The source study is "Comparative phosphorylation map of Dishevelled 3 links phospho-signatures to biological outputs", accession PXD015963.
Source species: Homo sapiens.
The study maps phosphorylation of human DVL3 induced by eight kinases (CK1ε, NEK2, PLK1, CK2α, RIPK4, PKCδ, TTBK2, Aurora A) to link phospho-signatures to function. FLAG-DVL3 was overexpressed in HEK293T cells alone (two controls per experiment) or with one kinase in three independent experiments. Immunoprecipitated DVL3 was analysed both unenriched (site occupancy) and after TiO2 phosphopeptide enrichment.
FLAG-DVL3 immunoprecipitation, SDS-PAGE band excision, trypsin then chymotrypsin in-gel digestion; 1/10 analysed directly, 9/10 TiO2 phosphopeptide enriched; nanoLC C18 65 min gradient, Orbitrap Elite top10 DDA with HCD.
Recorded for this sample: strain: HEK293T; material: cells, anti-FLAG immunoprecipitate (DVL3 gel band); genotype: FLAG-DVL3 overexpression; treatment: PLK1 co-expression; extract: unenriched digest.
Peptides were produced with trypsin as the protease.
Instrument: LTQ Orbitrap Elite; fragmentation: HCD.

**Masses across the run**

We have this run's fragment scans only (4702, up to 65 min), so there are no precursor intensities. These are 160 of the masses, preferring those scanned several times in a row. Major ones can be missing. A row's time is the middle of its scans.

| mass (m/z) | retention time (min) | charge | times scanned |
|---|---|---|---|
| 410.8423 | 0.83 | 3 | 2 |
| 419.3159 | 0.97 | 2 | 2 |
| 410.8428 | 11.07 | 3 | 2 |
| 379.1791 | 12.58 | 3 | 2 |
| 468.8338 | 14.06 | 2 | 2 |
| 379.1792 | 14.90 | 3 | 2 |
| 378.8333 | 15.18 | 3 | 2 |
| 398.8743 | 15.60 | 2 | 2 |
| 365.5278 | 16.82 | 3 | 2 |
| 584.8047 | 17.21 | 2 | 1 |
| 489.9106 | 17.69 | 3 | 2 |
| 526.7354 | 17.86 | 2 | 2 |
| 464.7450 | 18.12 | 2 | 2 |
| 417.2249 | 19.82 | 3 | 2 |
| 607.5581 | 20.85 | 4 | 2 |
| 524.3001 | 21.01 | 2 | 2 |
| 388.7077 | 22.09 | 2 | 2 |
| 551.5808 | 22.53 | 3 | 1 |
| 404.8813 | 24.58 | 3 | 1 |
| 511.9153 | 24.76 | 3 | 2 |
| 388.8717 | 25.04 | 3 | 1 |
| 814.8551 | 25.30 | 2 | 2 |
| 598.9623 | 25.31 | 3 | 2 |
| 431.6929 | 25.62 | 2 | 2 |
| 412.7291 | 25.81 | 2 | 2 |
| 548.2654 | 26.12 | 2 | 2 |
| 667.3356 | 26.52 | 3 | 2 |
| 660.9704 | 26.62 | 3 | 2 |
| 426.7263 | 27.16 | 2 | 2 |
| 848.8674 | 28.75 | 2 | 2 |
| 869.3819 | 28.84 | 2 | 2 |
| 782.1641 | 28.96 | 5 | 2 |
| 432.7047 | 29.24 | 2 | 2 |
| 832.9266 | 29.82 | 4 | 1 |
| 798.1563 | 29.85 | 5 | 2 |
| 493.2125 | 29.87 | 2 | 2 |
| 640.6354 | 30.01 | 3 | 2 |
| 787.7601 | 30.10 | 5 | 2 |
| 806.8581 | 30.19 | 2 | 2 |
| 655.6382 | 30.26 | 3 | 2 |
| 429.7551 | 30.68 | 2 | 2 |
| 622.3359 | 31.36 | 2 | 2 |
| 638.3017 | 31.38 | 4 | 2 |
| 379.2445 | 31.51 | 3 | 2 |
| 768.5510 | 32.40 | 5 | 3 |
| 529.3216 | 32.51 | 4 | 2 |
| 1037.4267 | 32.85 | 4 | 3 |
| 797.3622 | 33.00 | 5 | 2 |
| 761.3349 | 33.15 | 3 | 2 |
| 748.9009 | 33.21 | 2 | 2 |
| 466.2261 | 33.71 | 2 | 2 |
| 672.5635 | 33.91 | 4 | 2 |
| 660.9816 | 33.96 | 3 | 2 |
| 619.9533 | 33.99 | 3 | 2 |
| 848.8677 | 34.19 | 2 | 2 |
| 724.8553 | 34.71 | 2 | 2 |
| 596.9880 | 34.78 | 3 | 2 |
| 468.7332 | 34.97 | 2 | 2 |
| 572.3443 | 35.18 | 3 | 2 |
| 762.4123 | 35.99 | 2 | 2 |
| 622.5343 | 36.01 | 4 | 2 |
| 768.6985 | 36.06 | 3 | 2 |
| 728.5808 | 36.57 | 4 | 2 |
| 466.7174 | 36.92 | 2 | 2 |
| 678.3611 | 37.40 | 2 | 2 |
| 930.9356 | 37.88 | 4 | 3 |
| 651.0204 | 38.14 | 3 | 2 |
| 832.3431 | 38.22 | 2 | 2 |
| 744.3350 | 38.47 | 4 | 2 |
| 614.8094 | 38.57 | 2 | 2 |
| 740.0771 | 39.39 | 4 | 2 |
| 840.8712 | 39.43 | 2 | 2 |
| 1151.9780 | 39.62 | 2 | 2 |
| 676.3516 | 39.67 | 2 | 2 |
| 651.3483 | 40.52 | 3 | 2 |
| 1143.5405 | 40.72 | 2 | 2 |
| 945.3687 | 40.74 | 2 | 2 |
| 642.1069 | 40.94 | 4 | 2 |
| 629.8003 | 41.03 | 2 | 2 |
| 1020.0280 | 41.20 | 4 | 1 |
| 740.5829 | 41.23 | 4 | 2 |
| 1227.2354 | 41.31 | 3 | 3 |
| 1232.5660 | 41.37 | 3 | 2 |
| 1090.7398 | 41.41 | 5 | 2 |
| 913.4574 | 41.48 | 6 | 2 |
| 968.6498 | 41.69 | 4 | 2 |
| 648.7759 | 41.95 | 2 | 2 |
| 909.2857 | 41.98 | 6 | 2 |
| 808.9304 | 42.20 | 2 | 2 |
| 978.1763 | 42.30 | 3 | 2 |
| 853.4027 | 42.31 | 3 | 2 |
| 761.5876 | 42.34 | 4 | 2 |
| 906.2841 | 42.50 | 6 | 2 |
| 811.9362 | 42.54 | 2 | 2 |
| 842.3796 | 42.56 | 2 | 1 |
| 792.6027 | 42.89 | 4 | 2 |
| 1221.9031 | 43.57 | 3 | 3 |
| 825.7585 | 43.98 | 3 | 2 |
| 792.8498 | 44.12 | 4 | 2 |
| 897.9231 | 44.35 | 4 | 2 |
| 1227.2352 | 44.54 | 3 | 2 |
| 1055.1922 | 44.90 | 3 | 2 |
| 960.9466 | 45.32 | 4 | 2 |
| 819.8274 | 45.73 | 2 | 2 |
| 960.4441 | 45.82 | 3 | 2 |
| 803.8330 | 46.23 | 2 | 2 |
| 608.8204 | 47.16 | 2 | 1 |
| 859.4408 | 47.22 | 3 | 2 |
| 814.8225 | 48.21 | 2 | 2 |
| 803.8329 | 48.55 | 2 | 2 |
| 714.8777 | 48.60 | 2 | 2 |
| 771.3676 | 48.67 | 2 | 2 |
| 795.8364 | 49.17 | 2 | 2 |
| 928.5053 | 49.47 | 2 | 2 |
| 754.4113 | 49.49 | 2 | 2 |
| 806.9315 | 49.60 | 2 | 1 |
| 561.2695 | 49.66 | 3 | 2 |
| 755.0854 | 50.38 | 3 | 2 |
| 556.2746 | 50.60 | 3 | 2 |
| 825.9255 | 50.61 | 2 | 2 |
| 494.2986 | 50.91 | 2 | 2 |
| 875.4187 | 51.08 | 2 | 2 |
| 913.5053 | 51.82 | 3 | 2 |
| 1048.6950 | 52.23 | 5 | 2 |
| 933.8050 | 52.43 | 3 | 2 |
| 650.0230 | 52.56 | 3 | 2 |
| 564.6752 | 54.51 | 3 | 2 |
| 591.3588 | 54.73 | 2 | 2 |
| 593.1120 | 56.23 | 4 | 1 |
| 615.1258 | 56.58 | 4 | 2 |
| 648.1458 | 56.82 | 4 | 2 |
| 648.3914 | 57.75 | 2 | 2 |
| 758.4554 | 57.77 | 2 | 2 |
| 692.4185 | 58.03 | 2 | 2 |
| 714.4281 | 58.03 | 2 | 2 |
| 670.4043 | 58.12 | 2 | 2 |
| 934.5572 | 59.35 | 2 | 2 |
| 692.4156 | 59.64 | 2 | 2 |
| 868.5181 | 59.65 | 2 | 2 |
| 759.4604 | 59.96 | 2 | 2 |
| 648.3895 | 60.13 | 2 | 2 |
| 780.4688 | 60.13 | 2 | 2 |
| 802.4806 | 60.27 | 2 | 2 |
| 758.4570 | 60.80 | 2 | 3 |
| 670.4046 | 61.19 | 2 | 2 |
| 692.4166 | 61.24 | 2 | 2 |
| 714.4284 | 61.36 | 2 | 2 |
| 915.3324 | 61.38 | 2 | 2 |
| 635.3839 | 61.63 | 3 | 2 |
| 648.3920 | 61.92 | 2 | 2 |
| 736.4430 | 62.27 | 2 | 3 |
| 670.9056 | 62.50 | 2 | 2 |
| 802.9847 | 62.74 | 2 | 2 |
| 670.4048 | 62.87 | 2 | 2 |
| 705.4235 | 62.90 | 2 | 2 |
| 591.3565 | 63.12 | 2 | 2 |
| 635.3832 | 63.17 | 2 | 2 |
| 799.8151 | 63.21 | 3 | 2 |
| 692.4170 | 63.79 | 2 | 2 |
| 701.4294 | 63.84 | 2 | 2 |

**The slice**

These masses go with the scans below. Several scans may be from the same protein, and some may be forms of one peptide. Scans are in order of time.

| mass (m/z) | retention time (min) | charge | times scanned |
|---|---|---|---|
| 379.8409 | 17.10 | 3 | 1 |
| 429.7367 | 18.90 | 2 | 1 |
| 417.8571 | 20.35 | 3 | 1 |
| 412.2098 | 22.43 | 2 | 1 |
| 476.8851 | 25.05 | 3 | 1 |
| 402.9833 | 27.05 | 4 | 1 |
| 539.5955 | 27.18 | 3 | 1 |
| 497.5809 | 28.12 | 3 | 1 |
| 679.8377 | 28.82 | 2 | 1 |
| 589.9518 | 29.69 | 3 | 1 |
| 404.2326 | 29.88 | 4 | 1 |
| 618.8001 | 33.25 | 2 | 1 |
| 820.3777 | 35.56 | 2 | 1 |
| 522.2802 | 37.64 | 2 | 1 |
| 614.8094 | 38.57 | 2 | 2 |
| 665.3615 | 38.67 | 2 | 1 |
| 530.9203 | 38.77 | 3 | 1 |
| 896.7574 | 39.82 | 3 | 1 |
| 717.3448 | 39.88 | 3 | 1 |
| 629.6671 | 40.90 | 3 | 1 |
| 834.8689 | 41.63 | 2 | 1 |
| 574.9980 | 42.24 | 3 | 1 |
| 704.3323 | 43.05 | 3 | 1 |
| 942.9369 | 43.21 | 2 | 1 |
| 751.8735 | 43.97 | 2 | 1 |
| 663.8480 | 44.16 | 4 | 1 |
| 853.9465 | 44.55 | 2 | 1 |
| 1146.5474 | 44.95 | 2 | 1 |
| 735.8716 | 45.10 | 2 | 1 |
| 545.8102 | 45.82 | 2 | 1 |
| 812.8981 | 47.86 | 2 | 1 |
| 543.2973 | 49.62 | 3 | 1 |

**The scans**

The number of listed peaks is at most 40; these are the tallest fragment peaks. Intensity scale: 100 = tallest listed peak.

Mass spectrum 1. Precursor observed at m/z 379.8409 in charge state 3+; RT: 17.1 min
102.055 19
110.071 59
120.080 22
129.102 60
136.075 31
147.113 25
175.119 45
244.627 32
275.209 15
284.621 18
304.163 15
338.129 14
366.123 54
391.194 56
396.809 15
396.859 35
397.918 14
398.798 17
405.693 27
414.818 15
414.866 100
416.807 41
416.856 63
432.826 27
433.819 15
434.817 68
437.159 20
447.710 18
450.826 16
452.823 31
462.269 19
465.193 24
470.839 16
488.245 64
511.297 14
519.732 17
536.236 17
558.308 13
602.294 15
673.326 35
Suggested sequence: VC[+125.0477]HANPSER
Probability: 0.90
Protein: Coatomer subunit beta (COPB1, P53618)
Assignments:
102.055 immonium E
110.071 immonium H
175.119 y_1
244.627 y_4²⁺
304.163 y_2
391.194 y_3
405.693 y_7²⁺
437.159 internal C[+125.0477]HA
465.193 b_3
488.245 y_4
519.732 y_8²⁺
536.236 b_4
602.294 y_5
673.326 y_6

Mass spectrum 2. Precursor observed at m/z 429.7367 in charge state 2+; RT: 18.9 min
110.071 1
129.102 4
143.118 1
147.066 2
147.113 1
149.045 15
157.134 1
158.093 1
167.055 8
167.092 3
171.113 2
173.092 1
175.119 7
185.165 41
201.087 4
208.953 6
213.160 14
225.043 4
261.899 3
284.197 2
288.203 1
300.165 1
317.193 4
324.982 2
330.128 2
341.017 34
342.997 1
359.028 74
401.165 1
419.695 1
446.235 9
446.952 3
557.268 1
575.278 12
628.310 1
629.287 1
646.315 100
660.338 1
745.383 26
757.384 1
Suggested sequence: LGLEEAAR
Probability: 0.99
Protein: Phospholipid phosphatase-related protein type 4 (PLPPR4, Q7Z2D5)
Assignments:
143.118 a_2
158.093 y_1-NH3
171.113 b_2
175.119 y_1
284.197 b_3
300.165 y_3-NH3
317.193 y_3
446.235 y_4
557.268 y_5-H2O
575.278 y_5
745.383 y_7

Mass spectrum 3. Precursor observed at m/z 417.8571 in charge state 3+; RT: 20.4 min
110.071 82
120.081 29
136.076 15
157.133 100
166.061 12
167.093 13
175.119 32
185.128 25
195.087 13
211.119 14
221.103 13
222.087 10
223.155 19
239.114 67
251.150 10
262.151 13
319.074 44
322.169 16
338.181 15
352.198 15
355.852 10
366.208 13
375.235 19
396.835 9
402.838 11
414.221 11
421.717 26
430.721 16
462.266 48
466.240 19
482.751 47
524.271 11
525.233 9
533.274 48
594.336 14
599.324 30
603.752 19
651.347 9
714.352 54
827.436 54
Suggested sequence: C[+125.0477]YEHKQYR
Probability: 0.90
Protein: N-alpha-acetyltransferase 15, NatA auxiliary subunit (NAA15, Q9BXJ9)
Assignments:
110.071 immonium H
136.076 immonium Y
175.119 y_1
338.181 y_2
421.717 y_6-H2O²⁺
430.721 y_6²⁺
466.240 y_3
594.336 y_4

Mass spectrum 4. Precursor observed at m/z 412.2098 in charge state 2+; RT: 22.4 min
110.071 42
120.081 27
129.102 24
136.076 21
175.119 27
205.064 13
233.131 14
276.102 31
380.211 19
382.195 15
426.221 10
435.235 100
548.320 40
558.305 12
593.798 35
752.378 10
Suggested sequence: AGM[Oxidation]IPYR
Probability: 0.99
Protein: Nuclear pore complex protein Nup93 (NUP93, Q8N1F7)
Assignments:
136.076 immonium Y
175.119 y_1
205.064 internal GM[Oxidation]
276.102 b_3
380.211 parent-CH4SO²⁺
435.235 y_3
548.320 y_4
752.378 y_6

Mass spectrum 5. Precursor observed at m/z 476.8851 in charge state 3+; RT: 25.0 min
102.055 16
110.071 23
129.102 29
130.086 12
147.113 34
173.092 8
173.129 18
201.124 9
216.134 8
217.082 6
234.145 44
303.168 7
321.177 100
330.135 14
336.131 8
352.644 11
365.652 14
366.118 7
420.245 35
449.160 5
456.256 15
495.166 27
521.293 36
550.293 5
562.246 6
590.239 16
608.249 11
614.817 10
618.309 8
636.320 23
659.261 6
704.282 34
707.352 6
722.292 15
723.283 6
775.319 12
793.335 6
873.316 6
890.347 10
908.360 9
Suggested sequence: EC[+125.0477]HLNADTVSSK
Probability: 0.90
Protein: AP-2 complex subunit beta (AP2B1, P63010)
Assignments:
102.055 a_1
110.071 immonium H
129.102 y_1-H2O
130.086 y_1-NH3
147.113 y_1
173.129 internal TV-CO
201.124 internal TV
216.134 y_2-H2O
217.082 internal DT
234.145 y_2
303.168 y_3-H2O
321.177 y_3
352.644 b_5-H2O²⁺
420.245 y_4
495.166 b_3
521.293 y_5
590.239 b_4-H2O
608.249 b_4
618.309 y_6-H2O
636.320 y_6
704.282 b_5-H2O
707.352 y_7
722.292 b_5
775.319 b_6-H2O
793.335 b_6
890.347 b_7-H2O
908.360 b_7

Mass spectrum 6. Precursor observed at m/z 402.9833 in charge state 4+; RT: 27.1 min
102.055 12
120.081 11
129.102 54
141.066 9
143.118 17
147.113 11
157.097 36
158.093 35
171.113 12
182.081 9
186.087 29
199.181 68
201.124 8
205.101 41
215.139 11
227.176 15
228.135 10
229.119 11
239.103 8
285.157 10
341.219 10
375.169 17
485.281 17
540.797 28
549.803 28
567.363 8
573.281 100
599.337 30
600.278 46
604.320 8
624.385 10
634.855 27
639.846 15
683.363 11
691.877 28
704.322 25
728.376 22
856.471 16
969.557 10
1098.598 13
Suggested sequence: LINAVELKKPQC[+125.0477]K
Probability: 0.90
Protein: Methionine--tRNA ligase, cytoplasmic (MARS1, P56192)
Assignments:
102.055 immonium E
129.102 y_1-H2O
143.118 internal AV-CO
147.113 y_1
158.093 internal NA-CO
171.113 internal AV
186.087 internal NA
199.181 a_2
201.124 internal VE-CO
227.176 b_2
228.135 internal IN
229.119 internal VE
285.157 internal NAV
341.219 b_3
375.169 y_2
485.281 y_7²⁺
540.797 y_8-H2O²⁺
549.803 y_8²⁺
599.337 y_9²⁺
600.278 y_4
634.855 y_10²⁺
683.363 y_11-NH3²⁺
691.877 y_11²⁺
728.376 y_5
856.471 y_6
969.557 y_7
1098.598 y_8

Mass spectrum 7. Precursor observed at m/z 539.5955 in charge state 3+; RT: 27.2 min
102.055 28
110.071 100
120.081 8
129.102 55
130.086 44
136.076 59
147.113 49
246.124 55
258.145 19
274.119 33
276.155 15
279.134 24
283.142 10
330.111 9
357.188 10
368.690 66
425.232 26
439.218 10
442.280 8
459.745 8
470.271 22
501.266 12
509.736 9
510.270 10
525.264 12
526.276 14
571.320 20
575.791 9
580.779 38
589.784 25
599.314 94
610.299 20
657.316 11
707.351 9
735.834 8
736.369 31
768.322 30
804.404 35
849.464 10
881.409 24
Suggested sequence: REALEHLC[+125.0477]TYEK
Probability: 0.90
Protein: N-alpha-acetyltransferase 15, NatA auxiliary subunit (NAA15, Q9BXJ9)
Assignments:
102.055 immonium E
110.071 immonium H
129.102 y_1-H2O
130.086 y_1-NH3
136.076 immonium Y
147.113 y_1
258.145 y_2-H2O
276.155 y_2
330.111 internal C[+125.0477]T
357.188 b_3
368.690 b_6²⁺
425.232 b_7²⁺
439.218 y_3
442.280 a_4
470.271 b_4
509.736 y_7²⁺
571.320 a_5
580.779 b_9-H2O²⁺
589.784 b_9²⁺
599.314 b_5
657.316 y_10-H2O²⁺
735.834 b_11²⁺
736.369 b_6
768.322 y_5
849.464 b_7
881.409 y_6

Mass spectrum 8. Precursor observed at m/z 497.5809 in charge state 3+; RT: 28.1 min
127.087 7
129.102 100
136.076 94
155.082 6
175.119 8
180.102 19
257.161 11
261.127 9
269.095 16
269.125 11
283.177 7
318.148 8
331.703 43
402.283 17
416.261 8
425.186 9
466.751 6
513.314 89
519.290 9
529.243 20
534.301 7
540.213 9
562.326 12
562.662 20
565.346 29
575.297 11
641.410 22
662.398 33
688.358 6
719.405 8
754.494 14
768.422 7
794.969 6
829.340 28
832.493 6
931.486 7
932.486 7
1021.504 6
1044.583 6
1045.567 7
Suggested sequence: C[+125.0477]LKDEDPYVRK
Probability: 0.90
Protein: AP-2 complex subunit beta (AP2B1, P63010) (or a close relative)
Assignments:
129.102 y_1-H2O
136.076 immonium Y
283.177 y_4²⁺
331.703 y_5²⁺
402.283 y_3
565.346 y_4
575.297 y_9²⁺
662.398 y_5
829.340 b_6
1021.504 y_8

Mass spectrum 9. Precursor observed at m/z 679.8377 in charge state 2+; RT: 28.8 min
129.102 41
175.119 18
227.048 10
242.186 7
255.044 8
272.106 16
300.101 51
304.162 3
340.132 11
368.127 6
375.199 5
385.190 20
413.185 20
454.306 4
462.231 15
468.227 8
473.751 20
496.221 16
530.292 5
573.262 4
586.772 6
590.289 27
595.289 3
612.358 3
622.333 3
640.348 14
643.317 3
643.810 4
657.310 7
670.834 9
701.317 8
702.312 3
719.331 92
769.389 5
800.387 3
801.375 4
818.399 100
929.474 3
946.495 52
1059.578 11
Suggested sequence: C[+125.0477]AIKVEQSAER
Probability: 0.90
Protein: AP-2 complex subunit beta (AP2B1, P63010) (or a close relative)
Assignments:
175.119 y_1
242.186 internal IK
272.106 a_2
300.101 b_2
304.162 y_2
375.199 y_3
385.190 a_3
413.185 b_3
462.231 y_4
473.751 y_8²⁺
530.292 y_9²⁺
573.262 y_5-NH3
590.289 y_5
612.358 a_5
622.333 b_5-H2O
640.348 b_5
670.834 parent-H2O²⁺
701.317 y_6-H2O
719.331 y_6
769.389 b_6
800.387 y_7-H2O
801.375 y_7-NH3
818.399 y_7
929.474 y_8-NH3
946.495 y_8
1059.578 y_9

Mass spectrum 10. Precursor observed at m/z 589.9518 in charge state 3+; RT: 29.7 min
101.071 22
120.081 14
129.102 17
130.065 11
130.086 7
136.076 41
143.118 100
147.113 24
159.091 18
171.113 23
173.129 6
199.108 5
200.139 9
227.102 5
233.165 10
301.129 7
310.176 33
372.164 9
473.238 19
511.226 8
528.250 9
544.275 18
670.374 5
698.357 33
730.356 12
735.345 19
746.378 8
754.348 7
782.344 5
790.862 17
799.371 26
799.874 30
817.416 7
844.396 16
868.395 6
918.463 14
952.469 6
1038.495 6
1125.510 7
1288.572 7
Suggested sequence: GLQERNPENWAYYK
Probability: 0.99
Protein: N-alpha-acetyltransferase 15, NatA auxiliary subunit (NAA15, Q9BXJ9)
Assignments:
101.071 immonium Q
129.102 y_1-H2O
130.086 y_1-NH3
136.076 immonium Y
143.118 a_2
147.113 y_1
159.091 immonium W
171.113 b_2
199.108 internal PE-CO
227.102 internal PE
301.129 internal NW
310.176 y_2
372.164 internal NWA
473.238 y_3
528.250 internal QERN
544.275 y_4
698.357 b_6
730.356 y_5
735.345 y_11²⁺
790.862 y_12-NH3²⁺
799.371 y_12²⁺
799.874 y_12²⁺ 13C
844.396 y_6
1038.495 b_9

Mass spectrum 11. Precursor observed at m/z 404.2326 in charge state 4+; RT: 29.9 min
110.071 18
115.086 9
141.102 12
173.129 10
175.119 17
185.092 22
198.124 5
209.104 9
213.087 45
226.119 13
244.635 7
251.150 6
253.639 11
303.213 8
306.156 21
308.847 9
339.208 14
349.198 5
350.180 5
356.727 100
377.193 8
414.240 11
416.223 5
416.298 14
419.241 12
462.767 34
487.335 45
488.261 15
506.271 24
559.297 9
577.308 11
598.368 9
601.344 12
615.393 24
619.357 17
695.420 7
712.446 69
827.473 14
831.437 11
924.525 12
Suggested sequence: APAHLSLPDPQALKR
Probability: 0.99
Protein: Progranulin (GRN, P28799)
Assignments:
110.071 immonium H
141.102 a_2
175.119 y_1
185.092 internal PD-CO
198.124 internal PQ-CO
209.104 internal AH
213.087 internal PD
226.119 internal PQ
251.150 internal HL
303.213 y_2
306.156 internal PAH
308.847 y_8³⁺
349.198 a_4
356.727 y_6²⁺
377.193 b_4
414.240 y_7²⁺
416.298 y_3
419.241 internal PAHL
462.767 y_8²⁺
487.335 y_4
506.271 internal PAHLS
559.297 b_6-H2O
577.308 b_6
598.368 y_5-NH3
615.393 y_5
619.357 internal PAHLSL
695.420 y_6-NH3
712.446 y_6
827.473 y_7
924.525 y_8

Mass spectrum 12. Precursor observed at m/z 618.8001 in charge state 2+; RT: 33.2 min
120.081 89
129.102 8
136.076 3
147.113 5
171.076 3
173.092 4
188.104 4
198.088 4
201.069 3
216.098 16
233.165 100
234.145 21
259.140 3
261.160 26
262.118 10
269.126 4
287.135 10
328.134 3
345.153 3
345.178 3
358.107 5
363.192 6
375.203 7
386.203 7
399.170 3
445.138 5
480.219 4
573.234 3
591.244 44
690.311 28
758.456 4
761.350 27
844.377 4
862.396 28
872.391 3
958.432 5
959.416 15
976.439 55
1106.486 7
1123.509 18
Suggested sequence: LFNTAVC[+125.0477]ESK
Probability: 0.90
Protein: N-alpha-acetyltransferase 15, NatA auxiliary subunit (NAA15, Q9BXJ9)
Assignments:
120.081 immonium F
129.102 y_1-H2O
147.113 y_1
173.092 internal TA
188.104 internal NT-CO
198.088 internal NT-H2O
216.098 internal NT
233.165 a_2
234.145 y_2
261.160 b_2
262.118 internal FN
269.126 internal NTA-H2O
287.135 internal NTA
328.134 internal VC[+125.0477]
345.178 y_3-H2O
358.107 internal C[+125.0477]E
375.203 b_3
386.203 internal NTAV
399.170 internal AVC[+125.0477]
445.138 internal C[+125.0477]ES
573.234 y_4-H2O
591.244 y_4
690.311 y_5
761.350 y_6
862.396 y_7
958.432 y_8-H2O
959.416 y_8-NH3
976.439 y_8
1106.486 y_9-NH3
1123.509 y_9

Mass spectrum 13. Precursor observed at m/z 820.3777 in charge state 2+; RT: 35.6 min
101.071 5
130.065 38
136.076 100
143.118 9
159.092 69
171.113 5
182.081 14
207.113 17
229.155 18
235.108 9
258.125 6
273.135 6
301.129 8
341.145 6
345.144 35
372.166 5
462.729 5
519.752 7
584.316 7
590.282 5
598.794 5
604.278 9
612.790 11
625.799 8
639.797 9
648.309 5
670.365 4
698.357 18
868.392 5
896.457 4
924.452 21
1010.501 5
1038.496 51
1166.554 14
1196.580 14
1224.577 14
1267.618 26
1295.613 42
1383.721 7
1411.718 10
Against scan 10, this peptide measures about 128.09 Da lighter. Shared peaks include that scan's b_2, b_6 and b_9. Moved by the same mass: scan 10's y_2 to 182.081 (y_1 here), y_3 to 345.144 (y_2 here).
Suggested sequence: GLQERNPENWAYY
Probability: 0.99
Protein: N-alpha-acetyltransferase 15, NatA auxiliary subunit (NAA15, Q9BXJ9)
Assignments:
101.071 immonium Q
136.076 immonium Y
143.118 a_2
159.092 immonium W
171.113 b_2
182.081 y_1
207.113 internal AY-CO
235.108 internal AY
258.125 internal WA
273.135 internal NW-CO
301.129 internal NW
341.145 internal NPE
345.144 y_2
372.166 internal NWA
462.729 b_8²⁺
519.752 b_9²⁺
584.316 b_5
604.278 b_10-NH3²⁺
612.790 b_10²⁺
639.797 b_11-NH3²⁺
648.309 b_11²⁺
670.365 a_6
698.357 b_6
896.457 a_8
924.452 b_8
1010.501 a_9
1038.496 b_9
1196.580 a_10
1224.577 b_10
1267.618 a_11
1295.613 b_11

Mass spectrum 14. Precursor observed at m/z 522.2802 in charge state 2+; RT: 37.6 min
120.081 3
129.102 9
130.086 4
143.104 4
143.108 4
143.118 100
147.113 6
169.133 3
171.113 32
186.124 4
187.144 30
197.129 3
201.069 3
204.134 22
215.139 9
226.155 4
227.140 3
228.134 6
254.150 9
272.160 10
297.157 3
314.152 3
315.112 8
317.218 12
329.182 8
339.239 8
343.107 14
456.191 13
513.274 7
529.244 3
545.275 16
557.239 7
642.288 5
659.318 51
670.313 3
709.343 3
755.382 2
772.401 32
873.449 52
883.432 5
Suggested sequence: GLTLNC[+125.0477]LGK
Probability: 0.90
Protein: N-alpha-acetyltransferase 15, NatA auxiliary subunit (NAA15, Q9BXJ9) (or a close relative)
Assignments:
129.102 y_1-H2O
130.086 y_1-NH3
143.118 a_2
147.113 y_1
171.113 b_2
186.124 y_2-H2O
187.144 internal LT-CO
197.129 internal LT-H2O
204.134 y_2
215.139 internal LT
228.134 internal LN
254.150 b_3-H2O
272.160 b_3
315.112 internal NC[+125.0477]-CO
317.218 y_3
329.182 internal TLN
343.107 internal NC[+125.0477]
456.191 internal LNC[+125.0477]
513.274 parent-H2O²⁺
545.275 y_4
557.239 internal TLNC[+125.0477]
642.288 y_5-NH3
659.318 y_5
755.382 y_6-NH3
772.401 y_6
873.449 y_7

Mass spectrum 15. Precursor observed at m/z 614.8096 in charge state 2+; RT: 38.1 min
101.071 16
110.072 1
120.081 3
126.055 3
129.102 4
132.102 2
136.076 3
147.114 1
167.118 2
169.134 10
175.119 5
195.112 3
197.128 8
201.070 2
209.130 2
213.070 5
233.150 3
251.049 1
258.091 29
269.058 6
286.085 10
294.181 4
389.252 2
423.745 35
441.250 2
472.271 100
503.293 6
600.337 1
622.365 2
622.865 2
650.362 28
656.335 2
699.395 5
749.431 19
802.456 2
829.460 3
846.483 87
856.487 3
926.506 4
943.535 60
Suggested sequence: GC[+125.0477]PPVFNTLR
Probability: 0.90
Protein: N-alpha-acetyltransferase 15, NatA auxiliary subunit (NAA15, Q9BXJ9)
Assignments:
120.081 immonium F
167.118 internal PP-CO
169.134 internal PV-CO
175.119 y_1
195.112 internal PP
197.128 internal PV
258.091 a_2
286.085 b_2
294.181 internal PPV
389.252 y_3
423.745 y_7²⁺
441.250 internal PPVF
472.271 y_8²⁺
503.293 y_4
650.362 y_5
749.431 y_6
829.460 y_7-NH3
846.483 y_7
926.506 y_8-NH3
943.535 y_8

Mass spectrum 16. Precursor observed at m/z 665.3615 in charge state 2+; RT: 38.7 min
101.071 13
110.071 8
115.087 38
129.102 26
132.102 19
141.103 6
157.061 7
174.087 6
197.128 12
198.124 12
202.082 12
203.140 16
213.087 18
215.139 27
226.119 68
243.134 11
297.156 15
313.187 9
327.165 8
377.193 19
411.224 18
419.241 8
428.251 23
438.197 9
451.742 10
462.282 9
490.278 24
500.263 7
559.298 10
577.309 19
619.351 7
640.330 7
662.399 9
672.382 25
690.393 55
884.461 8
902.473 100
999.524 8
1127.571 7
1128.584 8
Compared with scan 11, this peptide measures about 284.19 Da lighter. Shared peaks include that scan's b_4 and b_6. Moved by the same mass: scan 11's y_3 to 132.102 (y_1 here), y_4 to 203.140 (y_2 here), y_6 to 428.251 (y_4 here), y_8 to 640.330 (y_6 here).
Suggested sequence: APAHLSLPDPQAL
Probability: 0.99
Protein: Progranulin (GRN, P28799)
Assignments:
101.071 immonium Q
110.071 immonium H
132.102 y_1
141.103 a_2
198.124 internal PQ-CO
203.140 y_2
213.087 internal PD
226.119 internal PQ
297.156 internal PQA
313.187 y_3-H2O
377.193 b_4
411.224 y_4-NH3
419.241 internal PAHL
428.251 y_4
438.197 internal PDPQ
451.742 b_9²⁺
462.282 a_5
490.278 b_5
500.263 b_10²⁺
559.298 b_6-H2O
577.309 b_6
640.330 y_6
662.399 a_7
672.382 b_7-H2O
690.393 b_7
884.461 b_9-H2O
902.473 b_9
999.524 b_10

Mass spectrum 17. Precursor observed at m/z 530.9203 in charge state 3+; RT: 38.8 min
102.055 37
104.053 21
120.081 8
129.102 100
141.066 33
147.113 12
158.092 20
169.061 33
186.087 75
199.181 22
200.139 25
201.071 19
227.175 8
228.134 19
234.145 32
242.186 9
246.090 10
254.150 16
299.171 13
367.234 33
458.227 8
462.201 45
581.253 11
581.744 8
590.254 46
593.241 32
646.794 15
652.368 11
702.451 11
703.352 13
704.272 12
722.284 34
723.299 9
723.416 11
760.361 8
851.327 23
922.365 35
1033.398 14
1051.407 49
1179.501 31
Suggested sequence: ANLIKEAEEMC[+125.0477]SK
Probability: 0.90
Protein: N-alpha-acetyltransferase 15, NatA auxiliary subunit (NAA15, Q9BXJ9)
Assignments:
102.055 immonium E
104.053 immonium M
129.102 y_1-H2O
147.113 y_1
158.092 a_2
169.061 b_2-NH3
186.087 b_2
199.181 internal LI-CO
200.139 internal NL-CO
227.175 internal LI
228.134 internal NL
234.145 y_2
242.186 internal IK
299.171 b_3
458.227 internal KEAE
462.201 y_3
581.253 y_9-H2O²⁺
581.744 y_9-NH3²⁺
590.254 y_9²⁺
593.241 y_4
646.794 y_10²⁺
652.368 b_6-NH3
704.272 y_5-H2O
722.284 y_5
760.361 y_12²⁺
851.327 y_6
922.365 y_7
1033.398 y_8-H2O
1051.407 y_8
1179.501 y_9

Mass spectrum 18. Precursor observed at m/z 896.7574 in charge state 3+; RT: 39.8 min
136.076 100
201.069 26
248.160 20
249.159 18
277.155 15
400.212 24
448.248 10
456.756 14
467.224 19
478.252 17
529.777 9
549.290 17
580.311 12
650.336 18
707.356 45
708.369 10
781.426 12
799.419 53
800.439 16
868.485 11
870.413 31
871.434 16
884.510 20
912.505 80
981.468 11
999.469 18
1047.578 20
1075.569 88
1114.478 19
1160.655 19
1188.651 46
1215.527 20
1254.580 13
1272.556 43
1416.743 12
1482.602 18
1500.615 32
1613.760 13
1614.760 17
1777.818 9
Suggested sequence: LRQWNTLYLC[+125.0477]GTDEYGTATETK
Probability: 0.90
Protein: Methionine--tRNA ligase, cytoplasmic (MARS1, P56192)
Assignments:
136.076 immonium Y
248.160 y_2
249.159 internal LY-CO
277.155 internal LY
400.212 b_6²⁺
448.248 b_7-NH3²⁺
456.756 b_7²⁺
478.252 y_4
529.777 b_8-NH3²⁺
549.290 y_5
650.336 y_6
707.356 y_7
799.419 b_6
870.413 y_8
884.510 a_7
912.505 b_7
999.469 y_9
1047.578 a_8
1075.569 b_8
1114.478 y_10
1160.655 a_9
1188.651 b_9
1215.527 y_11
1272.556 y_12
1482.602 y_13-H2O
1500.615 y_13

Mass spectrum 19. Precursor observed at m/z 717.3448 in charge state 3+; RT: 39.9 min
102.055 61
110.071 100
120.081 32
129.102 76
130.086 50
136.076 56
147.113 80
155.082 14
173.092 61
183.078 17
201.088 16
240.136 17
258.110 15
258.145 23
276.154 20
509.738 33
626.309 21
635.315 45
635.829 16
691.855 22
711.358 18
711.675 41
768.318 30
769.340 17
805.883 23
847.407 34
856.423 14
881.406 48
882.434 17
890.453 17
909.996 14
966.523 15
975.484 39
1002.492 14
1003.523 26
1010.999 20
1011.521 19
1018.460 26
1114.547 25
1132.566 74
Compared with scan 7, the neutral mass is about 533.25 Da heavier. Recurring here: scan 7's y_1, y_2, y_5, y_6 and y_7²⁺. Shifted by that mass, divided by the ion's charge: that scan's b_3 to 890.453 (b_8 here), b_4 to 1003.523 (b_9 here), b_5 to 1132.566 (b_10 here), b_6²⁺ to 635.315 (b_11²⁺ here), b_7²⁺ to 691.855 (b_12²⁺ here).
Suggested sequence: EAGLYREALEHLC[+125.0477]TYEK
Probability: 0.90
Protein: N-alpha-acetyltransferase 15, NatA auxiliary subunit (NAA15, Q9BXJ9)
Assignments:
102.055 a_1
110.071 immonium H
129.102 y_1-H2O
130.086 y_1-NH3
136.076 immonium Y
147.113 y_1
173.092 a_2
183.078 b_2-H2O
201.088 b_2
258.110 b_3
258.145 y_2-H2O
276.154 y_2
509.738 y_7²⁺
626.309 b_11-H2O²⁺
635.315 b_11²⁺
691.855 b_12²⁺
711.675 parent-NH3³⁺
768.318 y_5
805.883 b_13²⁺
847.407 b_14-H2O²⁺
856.423 b_14²⁺
881.406 y_6
890.453 b_8
975.484 y_15²⁺
1002.492 y_16-NH3²⁺
1003.523 b_9
1010.999 y_16²⁺
1018.460 y_7
1114.547 b_10-H2O
1132.566 b_10

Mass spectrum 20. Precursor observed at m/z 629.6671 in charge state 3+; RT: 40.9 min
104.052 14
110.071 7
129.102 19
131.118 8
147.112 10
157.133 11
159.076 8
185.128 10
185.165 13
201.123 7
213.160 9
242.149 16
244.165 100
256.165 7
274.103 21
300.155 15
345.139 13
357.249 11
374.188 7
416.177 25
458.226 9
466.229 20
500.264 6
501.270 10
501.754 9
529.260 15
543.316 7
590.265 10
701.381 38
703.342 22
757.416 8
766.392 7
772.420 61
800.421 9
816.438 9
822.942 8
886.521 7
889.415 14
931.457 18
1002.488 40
Suggested sequence: none found

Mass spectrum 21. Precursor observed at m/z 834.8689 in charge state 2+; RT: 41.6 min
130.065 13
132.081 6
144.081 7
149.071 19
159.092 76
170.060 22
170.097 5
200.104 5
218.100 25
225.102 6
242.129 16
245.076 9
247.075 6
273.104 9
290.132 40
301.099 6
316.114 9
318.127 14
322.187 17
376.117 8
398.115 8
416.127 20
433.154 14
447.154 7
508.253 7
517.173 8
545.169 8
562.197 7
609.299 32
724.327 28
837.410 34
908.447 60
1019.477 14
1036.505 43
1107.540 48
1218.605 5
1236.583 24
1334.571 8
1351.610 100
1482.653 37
Suggested sequence: WMDEAQALDTADRF
Probability: 0.99
Protein: N-alpha-acetyltransferase 15, NatA auxiliary subunit (NAA15, Q9BXJ9)
Assignments:
159.092 immonium W
200.104 internal AQ
245.076 internal DE
247.075 internal MD
290.132 a_2
316.114 internal DEA
318.127 b_2
322.187 y_2
376.117 internal MDE
433.154 b_3
447.154 internal MDEA
508.253 y_4
562.197 b_4
609.299 y_5
724.327 y_6
837.410 y_7
908.447 y_8
1019.477 y_9-NH3
1036.505 y_9
1107.540 y_10
1236.583 y_11
1351.610 y_12
1482.653 y_13

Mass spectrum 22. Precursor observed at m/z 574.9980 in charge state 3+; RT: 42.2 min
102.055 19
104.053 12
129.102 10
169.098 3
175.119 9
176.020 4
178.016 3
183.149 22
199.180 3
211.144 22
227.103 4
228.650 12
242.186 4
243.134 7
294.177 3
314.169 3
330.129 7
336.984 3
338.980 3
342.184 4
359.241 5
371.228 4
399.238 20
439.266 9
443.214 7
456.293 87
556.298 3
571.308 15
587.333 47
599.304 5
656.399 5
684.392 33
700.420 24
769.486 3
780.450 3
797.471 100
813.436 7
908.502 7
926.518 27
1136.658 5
Suggested sequence: LKEAELLEPLMPAIR
Probability: 0.99
Protein: Coatomer subunit beta (COPB1, P53618)
Assignments:
102.055 immonium E
104.053 immonium M
169.098 internal PA
175.119 y_1
183.149 internal PL-CO
211.144 internal PL
227.103 internal EP
228.650 y_4²⁺
242.186 b_2
243.134 internal EL
314.169 internal AEL
330.129 internal EAE
342.184 internal PLM
359.241 y_3
371.228 b_3
399.238 b_7²⁺
439.266 y_4-NH3
443.214 internal EAEL
456.293 y_4
571.308 b_5
587.333 y_5
656.399 a_6
684.392 b_6
700.420 y_6
769.486 a_7
780.450 b_7-NH3
797.471 b_7
908.502 b_8-H2O
926.518 b_8
1136.658 b_10

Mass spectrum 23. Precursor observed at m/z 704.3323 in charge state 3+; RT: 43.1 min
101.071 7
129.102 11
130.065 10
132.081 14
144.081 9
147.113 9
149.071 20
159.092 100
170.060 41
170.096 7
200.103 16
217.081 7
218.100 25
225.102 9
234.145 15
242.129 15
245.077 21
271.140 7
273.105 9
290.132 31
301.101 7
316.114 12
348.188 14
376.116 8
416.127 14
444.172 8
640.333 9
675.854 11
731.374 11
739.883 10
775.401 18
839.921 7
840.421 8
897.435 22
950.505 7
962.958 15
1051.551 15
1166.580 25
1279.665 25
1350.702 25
Against scan 21, the neutral mass is about 442.25 Da heavier. Moved by the same mass: scan 21's y_4 to 950.505 (y_8 here), y_5 to 1051.551 (y_9 here), y_6 to 1166.580 (y_10 here), y_7 to 1279.665 (y_11 here), y_8 to 1350.702 (y_12 here).
Suggested sequence: WMDEAQALDTADRFINSK
Probability: 0.99
Protein: N-alpha-acetyltransferase 15, NatA auxiliary subunit (NAA15, Q9BXJ9)
Assignments:
101.071 immonium Q
129.102 y_1-H2O
147.113 y_1
159.092 immonium W
200.103 internal AQ
217.081 internal DT
234.145 y_2
245.077 internal DE
271.140 internal AQA
290.132 a_2
316.114 internal DEA
348.188 y_3
376.116 internal MDE
444.172 internal DEAQ
640.333 y_11²⁺
675.854 y_12²⁺
731.374 y_13-NH3²⁺
739.883 y_13²⁺
775.401 y_14²⁺
839.921 y_15²⁺
840.421 y_15²⁺ 13C
897.435 y_16²⁺
950.505 y_8
962.958 y_17²⁺
1051.551 y_9
1166.580 y_10
1279.665 y_11
1350.702 y_12

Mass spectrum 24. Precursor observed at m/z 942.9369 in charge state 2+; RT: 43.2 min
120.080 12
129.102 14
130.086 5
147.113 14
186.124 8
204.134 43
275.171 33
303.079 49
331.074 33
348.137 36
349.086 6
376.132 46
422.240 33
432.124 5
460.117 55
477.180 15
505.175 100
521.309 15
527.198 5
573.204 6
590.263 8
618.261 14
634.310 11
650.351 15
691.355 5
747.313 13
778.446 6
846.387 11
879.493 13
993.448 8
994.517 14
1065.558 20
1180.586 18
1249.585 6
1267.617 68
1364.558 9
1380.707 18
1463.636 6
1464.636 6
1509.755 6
Suggested sequence: C[+125.0477]FEISDADTKEVFAGK
Probability: 0.90
Protein: Serine/threonine-protein kinase PLK1 (PLK1, P53350)
Assignments:
120.080 immonium F
129.102 y_1-H2O
130.086 y_1-NH3
147.113 y_1
186.124 y_2-H2O
204.134 y_2
275.171 y_3
348.137 a_2
376.132 b_2
422.240 y_4
477.180 a_3
505.175 b_3
521.309 y_5
590.263 a_4
618.261 b_4
634.310 y_12²⁺
650.351 y_6
778.446 y_7
879.493 y_8
994.517 y_9
1065.558 y_10
1180.586 y_11
1267.617 y_12
1364.558 b_11
1380.707 y_13
1463.636 b_12
1464.636 b_12 13C
1509.755 y_14

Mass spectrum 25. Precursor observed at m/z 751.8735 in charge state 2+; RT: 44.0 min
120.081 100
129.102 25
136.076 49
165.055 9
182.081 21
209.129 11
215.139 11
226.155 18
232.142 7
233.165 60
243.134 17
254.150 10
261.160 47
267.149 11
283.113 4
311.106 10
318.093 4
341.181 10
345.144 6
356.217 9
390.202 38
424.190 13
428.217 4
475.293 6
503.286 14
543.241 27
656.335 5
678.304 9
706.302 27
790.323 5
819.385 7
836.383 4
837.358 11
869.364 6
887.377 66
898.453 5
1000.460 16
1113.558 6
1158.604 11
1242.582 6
Suggested sequence: FLELLPKDSDYY
Probability: 0.99
Protein: AP-2 complex subunit beta (AP2B1, P63010)
Assignments:
120.081 immonium F
136.076 immonium Y
182.081 y_1
215.139 internal LE-CO
226.155 internal PK
233.165 a_2
243.134 internal LE
261.160 b_2
318.093 internal DSD
341.181 internal PKD
345.144 y_2
356.217 internal LEL
390.202 b_3
475.293 a_4
503.286 b_4
543.241 internal PKDSD
706.302 internal PKDSDY
790.323 y_6
869.364 y_7-H2O
887.377 y_7
1000.460 y_8
1158.604 b_10
1242.582 y_10

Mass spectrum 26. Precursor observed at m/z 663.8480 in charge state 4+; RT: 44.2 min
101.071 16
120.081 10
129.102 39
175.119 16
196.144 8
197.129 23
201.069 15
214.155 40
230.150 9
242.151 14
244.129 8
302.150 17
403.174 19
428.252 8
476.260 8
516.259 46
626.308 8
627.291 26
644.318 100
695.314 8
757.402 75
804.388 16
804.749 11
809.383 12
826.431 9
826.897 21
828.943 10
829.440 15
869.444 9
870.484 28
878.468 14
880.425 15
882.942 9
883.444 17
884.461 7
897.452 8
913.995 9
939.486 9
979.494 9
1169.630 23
Suggested sequence: QIC[+125.0477]DKLAVEETKGELLLQLC[+125.0477]R
Probability: 0.90
Protein: N-alpha-acetyltransferase 15, NatA auxiliary subunit (NAA15, Q9BXJ9)
Assignments:
101.071 a_1
175.119 y_1
214.155 a_2
230.150 internal TK
242.151 b_2
244.129 internal DK
403.174 y_2
428.252 internal DKLA
516.259 y_3
626.308 y_4-H2O
627.291 y_4-NH3
644.318 y_4
695.314 b_5-H2O
757.402 y_5
809.383 b_6-NH3
826.897 b_14-NH3²⁺
828.943 y_13²⁺
829.440 y_13²⁺ 13C
870.484 y_6
878.468 y_14²⁺
880.425 b_7-NH3
882.942 b_15-H2O²⁺
883.444 b_15-NH3²⁺
897.452 b_7
913.995 y_15²⁺
939.486 b_16-H2O²⁺
979.494 b_8-NH3
1169.630 y_9

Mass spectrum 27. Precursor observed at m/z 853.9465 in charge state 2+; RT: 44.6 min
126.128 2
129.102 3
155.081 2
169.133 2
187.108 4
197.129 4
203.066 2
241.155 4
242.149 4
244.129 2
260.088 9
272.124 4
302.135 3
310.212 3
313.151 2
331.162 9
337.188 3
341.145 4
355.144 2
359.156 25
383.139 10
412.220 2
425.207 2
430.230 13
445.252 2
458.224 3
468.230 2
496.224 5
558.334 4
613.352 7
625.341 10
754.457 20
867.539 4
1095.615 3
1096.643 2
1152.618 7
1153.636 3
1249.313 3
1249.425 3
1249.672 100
Suggested sequence: VSDGVPGC[+125.0477]LPVLAAAGR
Probability: 0.90
Protein: Methionine--tRNA ligase, cytoplasmic (MARS1, P56192)
Assignments:
155.081 internal PG
169.133 internal VP-CO
187.108 b_2
197.129 internal VP
203.066 internal SD
260.088 internal SDG
272.124 internal DGV
302.135 b_3
310.212 internal LPV
331.162 a_4
341.145 b_4-H2O
359.156 b_4
383.139 internal PGC[+125.0477]
430.230 a_5
445.252 y_5
458.224 b_5
496.224 internal PGC[+125.0477]L
558.334 y_6
625.341 y_12²⁺
754.457 y_8
867.539 y_9
1152.618 y_11
1249.672 y_12

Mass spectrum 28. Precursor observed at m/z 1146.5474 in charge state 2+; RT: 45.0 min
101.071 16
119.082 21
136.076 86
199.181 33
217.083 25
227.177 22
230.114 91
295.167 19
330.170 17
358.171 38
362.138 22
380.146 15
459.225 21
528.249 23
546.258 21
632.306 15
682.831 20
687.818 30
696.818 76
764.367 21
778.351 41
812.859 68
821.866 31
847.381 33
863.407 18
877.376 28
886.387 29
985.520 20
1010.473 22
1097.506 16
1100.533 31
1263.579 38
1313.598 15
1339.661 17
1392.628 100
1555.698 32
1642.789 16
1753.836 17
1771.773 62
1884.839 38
Suggested sequence: TQQTSPDKVDYEYSELLLY
Probability: 0.99
Protein: N-alpha-acetyltransferase 15, NatA auxiliary subunit (NAA15, Q9BXJ9)
Assignments:
101.071 immonium Q
136.076 immonium Y
199.181 internal LL-CO
217.083 internal SE
227.177 internal LL
230.114 b_2
295.167 y_2
358.171 b_3
362.138 internal EYS-H2O
380.146 internal EYS
459.225 b_4
528.249 b_5-H2O
546.258 b_5
632.306 b_11²⁺
687.818 b_12-H2O²⁺
696.818 b_12²⁺
778.351 b_13²⁺
812.859 b_14-H2O²⁺
821.866 b_14²⁺
877.376 b_15-H2O²⁺
886.387 b_15²⁺
1100.533 b_10
1263.579 b_11
1392.628 b_12
1555.698 b_13
1771.773 b_15
1884.839 b_16

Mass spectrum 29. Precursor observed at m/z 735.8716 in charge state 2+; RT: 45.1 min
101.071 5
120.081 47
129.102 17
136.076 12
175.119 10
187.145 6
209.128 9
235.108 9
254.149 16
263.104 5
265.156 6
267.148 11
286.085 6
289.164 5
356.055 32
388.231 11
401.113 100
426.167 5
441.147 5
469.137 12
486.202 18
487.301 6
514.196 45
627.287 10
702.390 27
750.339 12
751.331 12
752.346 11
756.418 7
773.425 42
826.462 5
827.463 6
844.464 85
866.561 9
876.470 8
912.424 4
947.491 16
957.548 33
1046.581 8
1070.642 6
Suggested sequence: C[+125.0477]GDLLAASQVVNR
Probability: 0.90
Protein: Nuclear pore complex protein Nup93 (NUP93, Q8N1F7)
Assignments:
101.071 immonium Q
175.119 y_1
286.085 b_2
289.164 y_2
388.231 y_3
401.113 b_3
486.202 a_4
487.301 y_4
514.196 b_4
627.287 b_5
702.390 y_6
773.425 y_7
826.462 y_8-H2O
844.464 y_8
957.548 y_9
1070.642 y_10

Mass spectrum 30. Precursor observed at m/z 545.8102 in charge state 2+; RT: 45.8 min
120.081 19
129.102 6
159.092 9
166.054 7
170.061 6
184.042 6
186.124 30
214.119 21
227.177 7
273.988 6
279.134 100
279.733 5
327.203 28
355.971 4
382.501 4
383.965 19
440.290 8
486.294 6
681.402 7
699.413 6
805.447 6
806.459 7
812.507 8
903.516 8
Suggested sequence: NVLITSALPY
Probability: 0.99
Protein: Methionine--tRNA ligase, cytoplasmic (MARS1, P56192)
Assignments:
186.124 a_2
214.119 b_2
227.177 internal LI
279.134 y_2
327.203 b_3
440.290 b_4

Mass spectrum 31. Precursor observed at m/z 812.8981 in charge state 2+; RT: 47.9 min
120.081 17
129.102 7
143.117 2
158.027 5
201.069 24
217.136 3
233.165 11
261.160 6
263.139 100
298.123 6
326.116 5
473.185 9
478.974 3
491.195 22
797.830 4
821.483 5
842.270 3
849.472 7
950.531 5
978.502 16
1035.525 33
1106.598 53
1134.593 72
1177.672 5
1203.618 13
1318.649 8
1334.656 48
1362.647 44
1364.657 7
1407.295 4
Suggested sequence: FLADRFVEGVC[+125.0477]PF
Probability: 0.80
Protein: Methionine--tRNA ligase, cytoplasmic (MARS1, P56192), if the peptide is right
Assignments:
120.081 immonium F
233.165 a_2
261.160 b_2
263.139 y_2
298.123 internal C[+125.0477]P-CO
326.116 internal C[+125.0477]P
473.185 y_3-H2O
491.195 y_3
978.502 b_8
1035.525 b_9
1106.598 a_10
1134.593 b_10
1334.656 a_11
1362.647 b_11

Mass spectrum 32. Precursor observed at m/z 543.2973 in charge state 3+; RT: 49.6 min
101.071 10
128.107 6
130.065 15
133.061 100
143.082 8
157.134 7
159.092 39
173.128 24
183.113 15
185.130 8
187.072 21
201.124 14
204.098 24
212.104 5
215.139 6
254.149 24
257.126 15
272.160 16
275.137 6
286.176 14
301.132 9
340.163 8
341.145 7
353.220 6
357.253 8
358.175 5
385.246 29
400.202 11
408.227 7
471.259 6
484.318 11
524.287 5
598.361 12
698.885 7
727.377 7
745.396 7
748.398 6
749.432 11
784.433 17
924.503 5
Suggested sequence: VTALVNWVQQTLAAN
Probability: 0.99
Protein: Chymotrypsinogen A (P00766, Bos taurus), a common contaminant
Assignments:
101.071 immonium Q
133.061 y_1
143.082 internal AA
157.134 internal AL-CO
159.092 immonium W
173.128 a_2
183.113 b_2-H2O
185.130 internal AL
187.072 y_2-NH3
201.124 b_2
204.098 y_2
215.139 internal TL
254.149 b_3-H2O
257.126 y_3-H2O
272.160 b_3
275.137 y_3
286.176 internal TAL
301.132 internal NW
340.163 internal QQT-H2O
357.253 a_4
358.175 internal QQT
385.246 b_4
400.202 internal VNW
471.259 y_5-H2O
484.318 b_5
598.361 b_6
727.377 y_7-H2O
745.396 y_7
784.433 b_7

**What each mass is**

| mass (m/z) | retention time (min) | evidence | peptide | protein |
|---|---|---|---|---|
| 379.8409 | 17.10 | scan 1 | VC[+125.0477]HANPSER | COPB1 |
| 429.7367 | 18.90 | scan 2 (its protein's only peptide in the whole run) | LGLEEAAR | PLPPR4 (rests on one peptide) |
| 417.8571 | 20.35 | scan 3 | C[+125.0477]YEHKQYR | NAA15 |
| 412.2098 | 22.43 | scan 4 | AGM[Oxidation]IPYR | NUP93 |
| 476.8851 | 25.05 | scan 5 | EC[+125.0477]HLNADTVSSK | AP2B1 |
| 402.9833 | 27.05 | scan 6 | LINAVELKKPQC[+125.0477]K | MARS1 |
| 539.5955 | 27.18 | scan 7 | REALEHLC[+125.0477]TYEK | NAA15 |
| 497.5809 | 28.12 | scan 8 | C[+125.0477]LKDEDPYVRK | AP2B1 (or a close relative) |
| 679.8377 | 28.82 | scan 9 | C[+125.0477]AIKVEQSAER | AP2B1 (or a close relative) |
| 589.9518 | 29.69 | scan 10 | GLQERNPENWAYYK | NAA15 |
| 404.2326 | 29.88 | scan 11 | APAHLSLPDPQALKR | GRN |
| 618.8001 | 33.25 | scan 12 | LFNTAVC[+125.0477]ESK | NAA15 |
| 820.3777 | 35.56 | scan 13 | GLQERNPENWAYY | NAA15 |
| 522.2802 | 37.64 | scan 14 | GLTLNC[+125.0477]LGK | NAA15 (or a close relative) |
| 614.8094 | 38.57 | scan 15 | GC[+125.0477]PPVFNTLR | NAA15 |
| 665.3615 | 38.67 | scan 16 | APAHLSLPDPQAL | GRN |
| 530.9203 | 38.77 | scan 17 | ANLIKEAEEMC[+125.0477]SK | NAA15 |
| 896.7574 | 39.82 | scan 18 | LRQWNTLYLC[+125.0477]GTDEYGTATETK | MARS1 |
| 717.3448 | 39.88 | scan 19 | EAGLYREALEHLC[+125.0477]TYEK | NAA15 |
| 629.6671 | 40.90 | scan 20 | unknown | - |
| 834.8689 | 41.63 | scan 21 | WMDEAQALDTADRF | NAA15 |
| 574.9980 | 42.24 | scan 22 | LKEAELLEPLMPAIR | COPB1 |
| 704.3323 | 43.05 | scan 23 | WMDEAQALDTADRFINSK | NAA15 |
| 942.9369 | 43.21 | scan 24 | C[+125.0477]FEISDADTKEVFAGK | PLK1 |
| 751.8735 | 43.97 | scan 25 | FLELLPKDSDYY | AP2B1 |
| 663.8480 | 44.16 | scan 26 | QIC[+125.0477]DKLAVEETKGELLLQLC[+125.0477]R | NAA15 |
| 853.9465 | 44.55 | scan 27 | VSDGVPGC[+125.0477]LPVLAAAGR | MARS1 |
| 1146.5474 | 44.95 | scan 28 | TQQTSPDKVDYEYSELLLY | NAA15 |
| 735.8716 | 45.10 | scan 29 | C[+125.0477]GDLLAASQVVNR | NUP93 |
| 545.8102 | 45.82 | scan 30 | NVLITSALPY | MARS1 |
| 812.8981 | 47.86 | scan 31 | FLADRFVEGVC[+125.0477]PF (uncertain) | MARS1, if the peptide is right |
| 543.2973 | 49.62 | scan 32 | VTALVNWVQQTLAAN | Chymotrypsinogen A (P00766) of Bos taurus, a contaminant |

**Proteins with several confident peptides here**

- Scans 1 and 22: 2 peptides of Coatomer subunit beta (COPB1, P53618). These scans cover residues 127-141 and 234-242 of its 953 residues.
- Scans 3, 7, 10, 12, 13, 14, 15, 17, 19, 21, 23, 26 and 28: 13 peptides of N-alpha-acetyltransferase 15, NatA auxiliary subunit (NAA15, Q9BXJ9). These scans cover residues 20-27, 53-61, 177-195, 202-239, 249-262, 321-330, 430-447, 455-467 and 715-724 of its 866 residues. 1 of the peptides could also come from a close relative.
- Scans 4 and 29: 2 peptides of Nuclear pore complex protein Nup93 (NUP93, Q8N1F7). These scans cover residues 328-340 and 796-802 of its 819 residues.
- Scans 5, 8, 9 and 25: 4 peptides of AP-2 complex subunit beta (AP2B1, P63010). These scans cover residues 129-139, 266-277, 380-390 and 856-867 of its 937 residues. 2 of the peptides could also come from a close relative.
- Scans 6, 18, 27 and 30: 4 peptides of Methionine--tRNA ligase, cytoplasmic (MARS1, P56192). These scans cover residues 5-21, 265-274, 300-321 and 424-436 of its 900 residues. Scan 31 may belong here too.
- Scans 11 and 16: 2 peptides of Progranulin (GRN, P28799). These scans cover residues 348-362 of its 593 residues.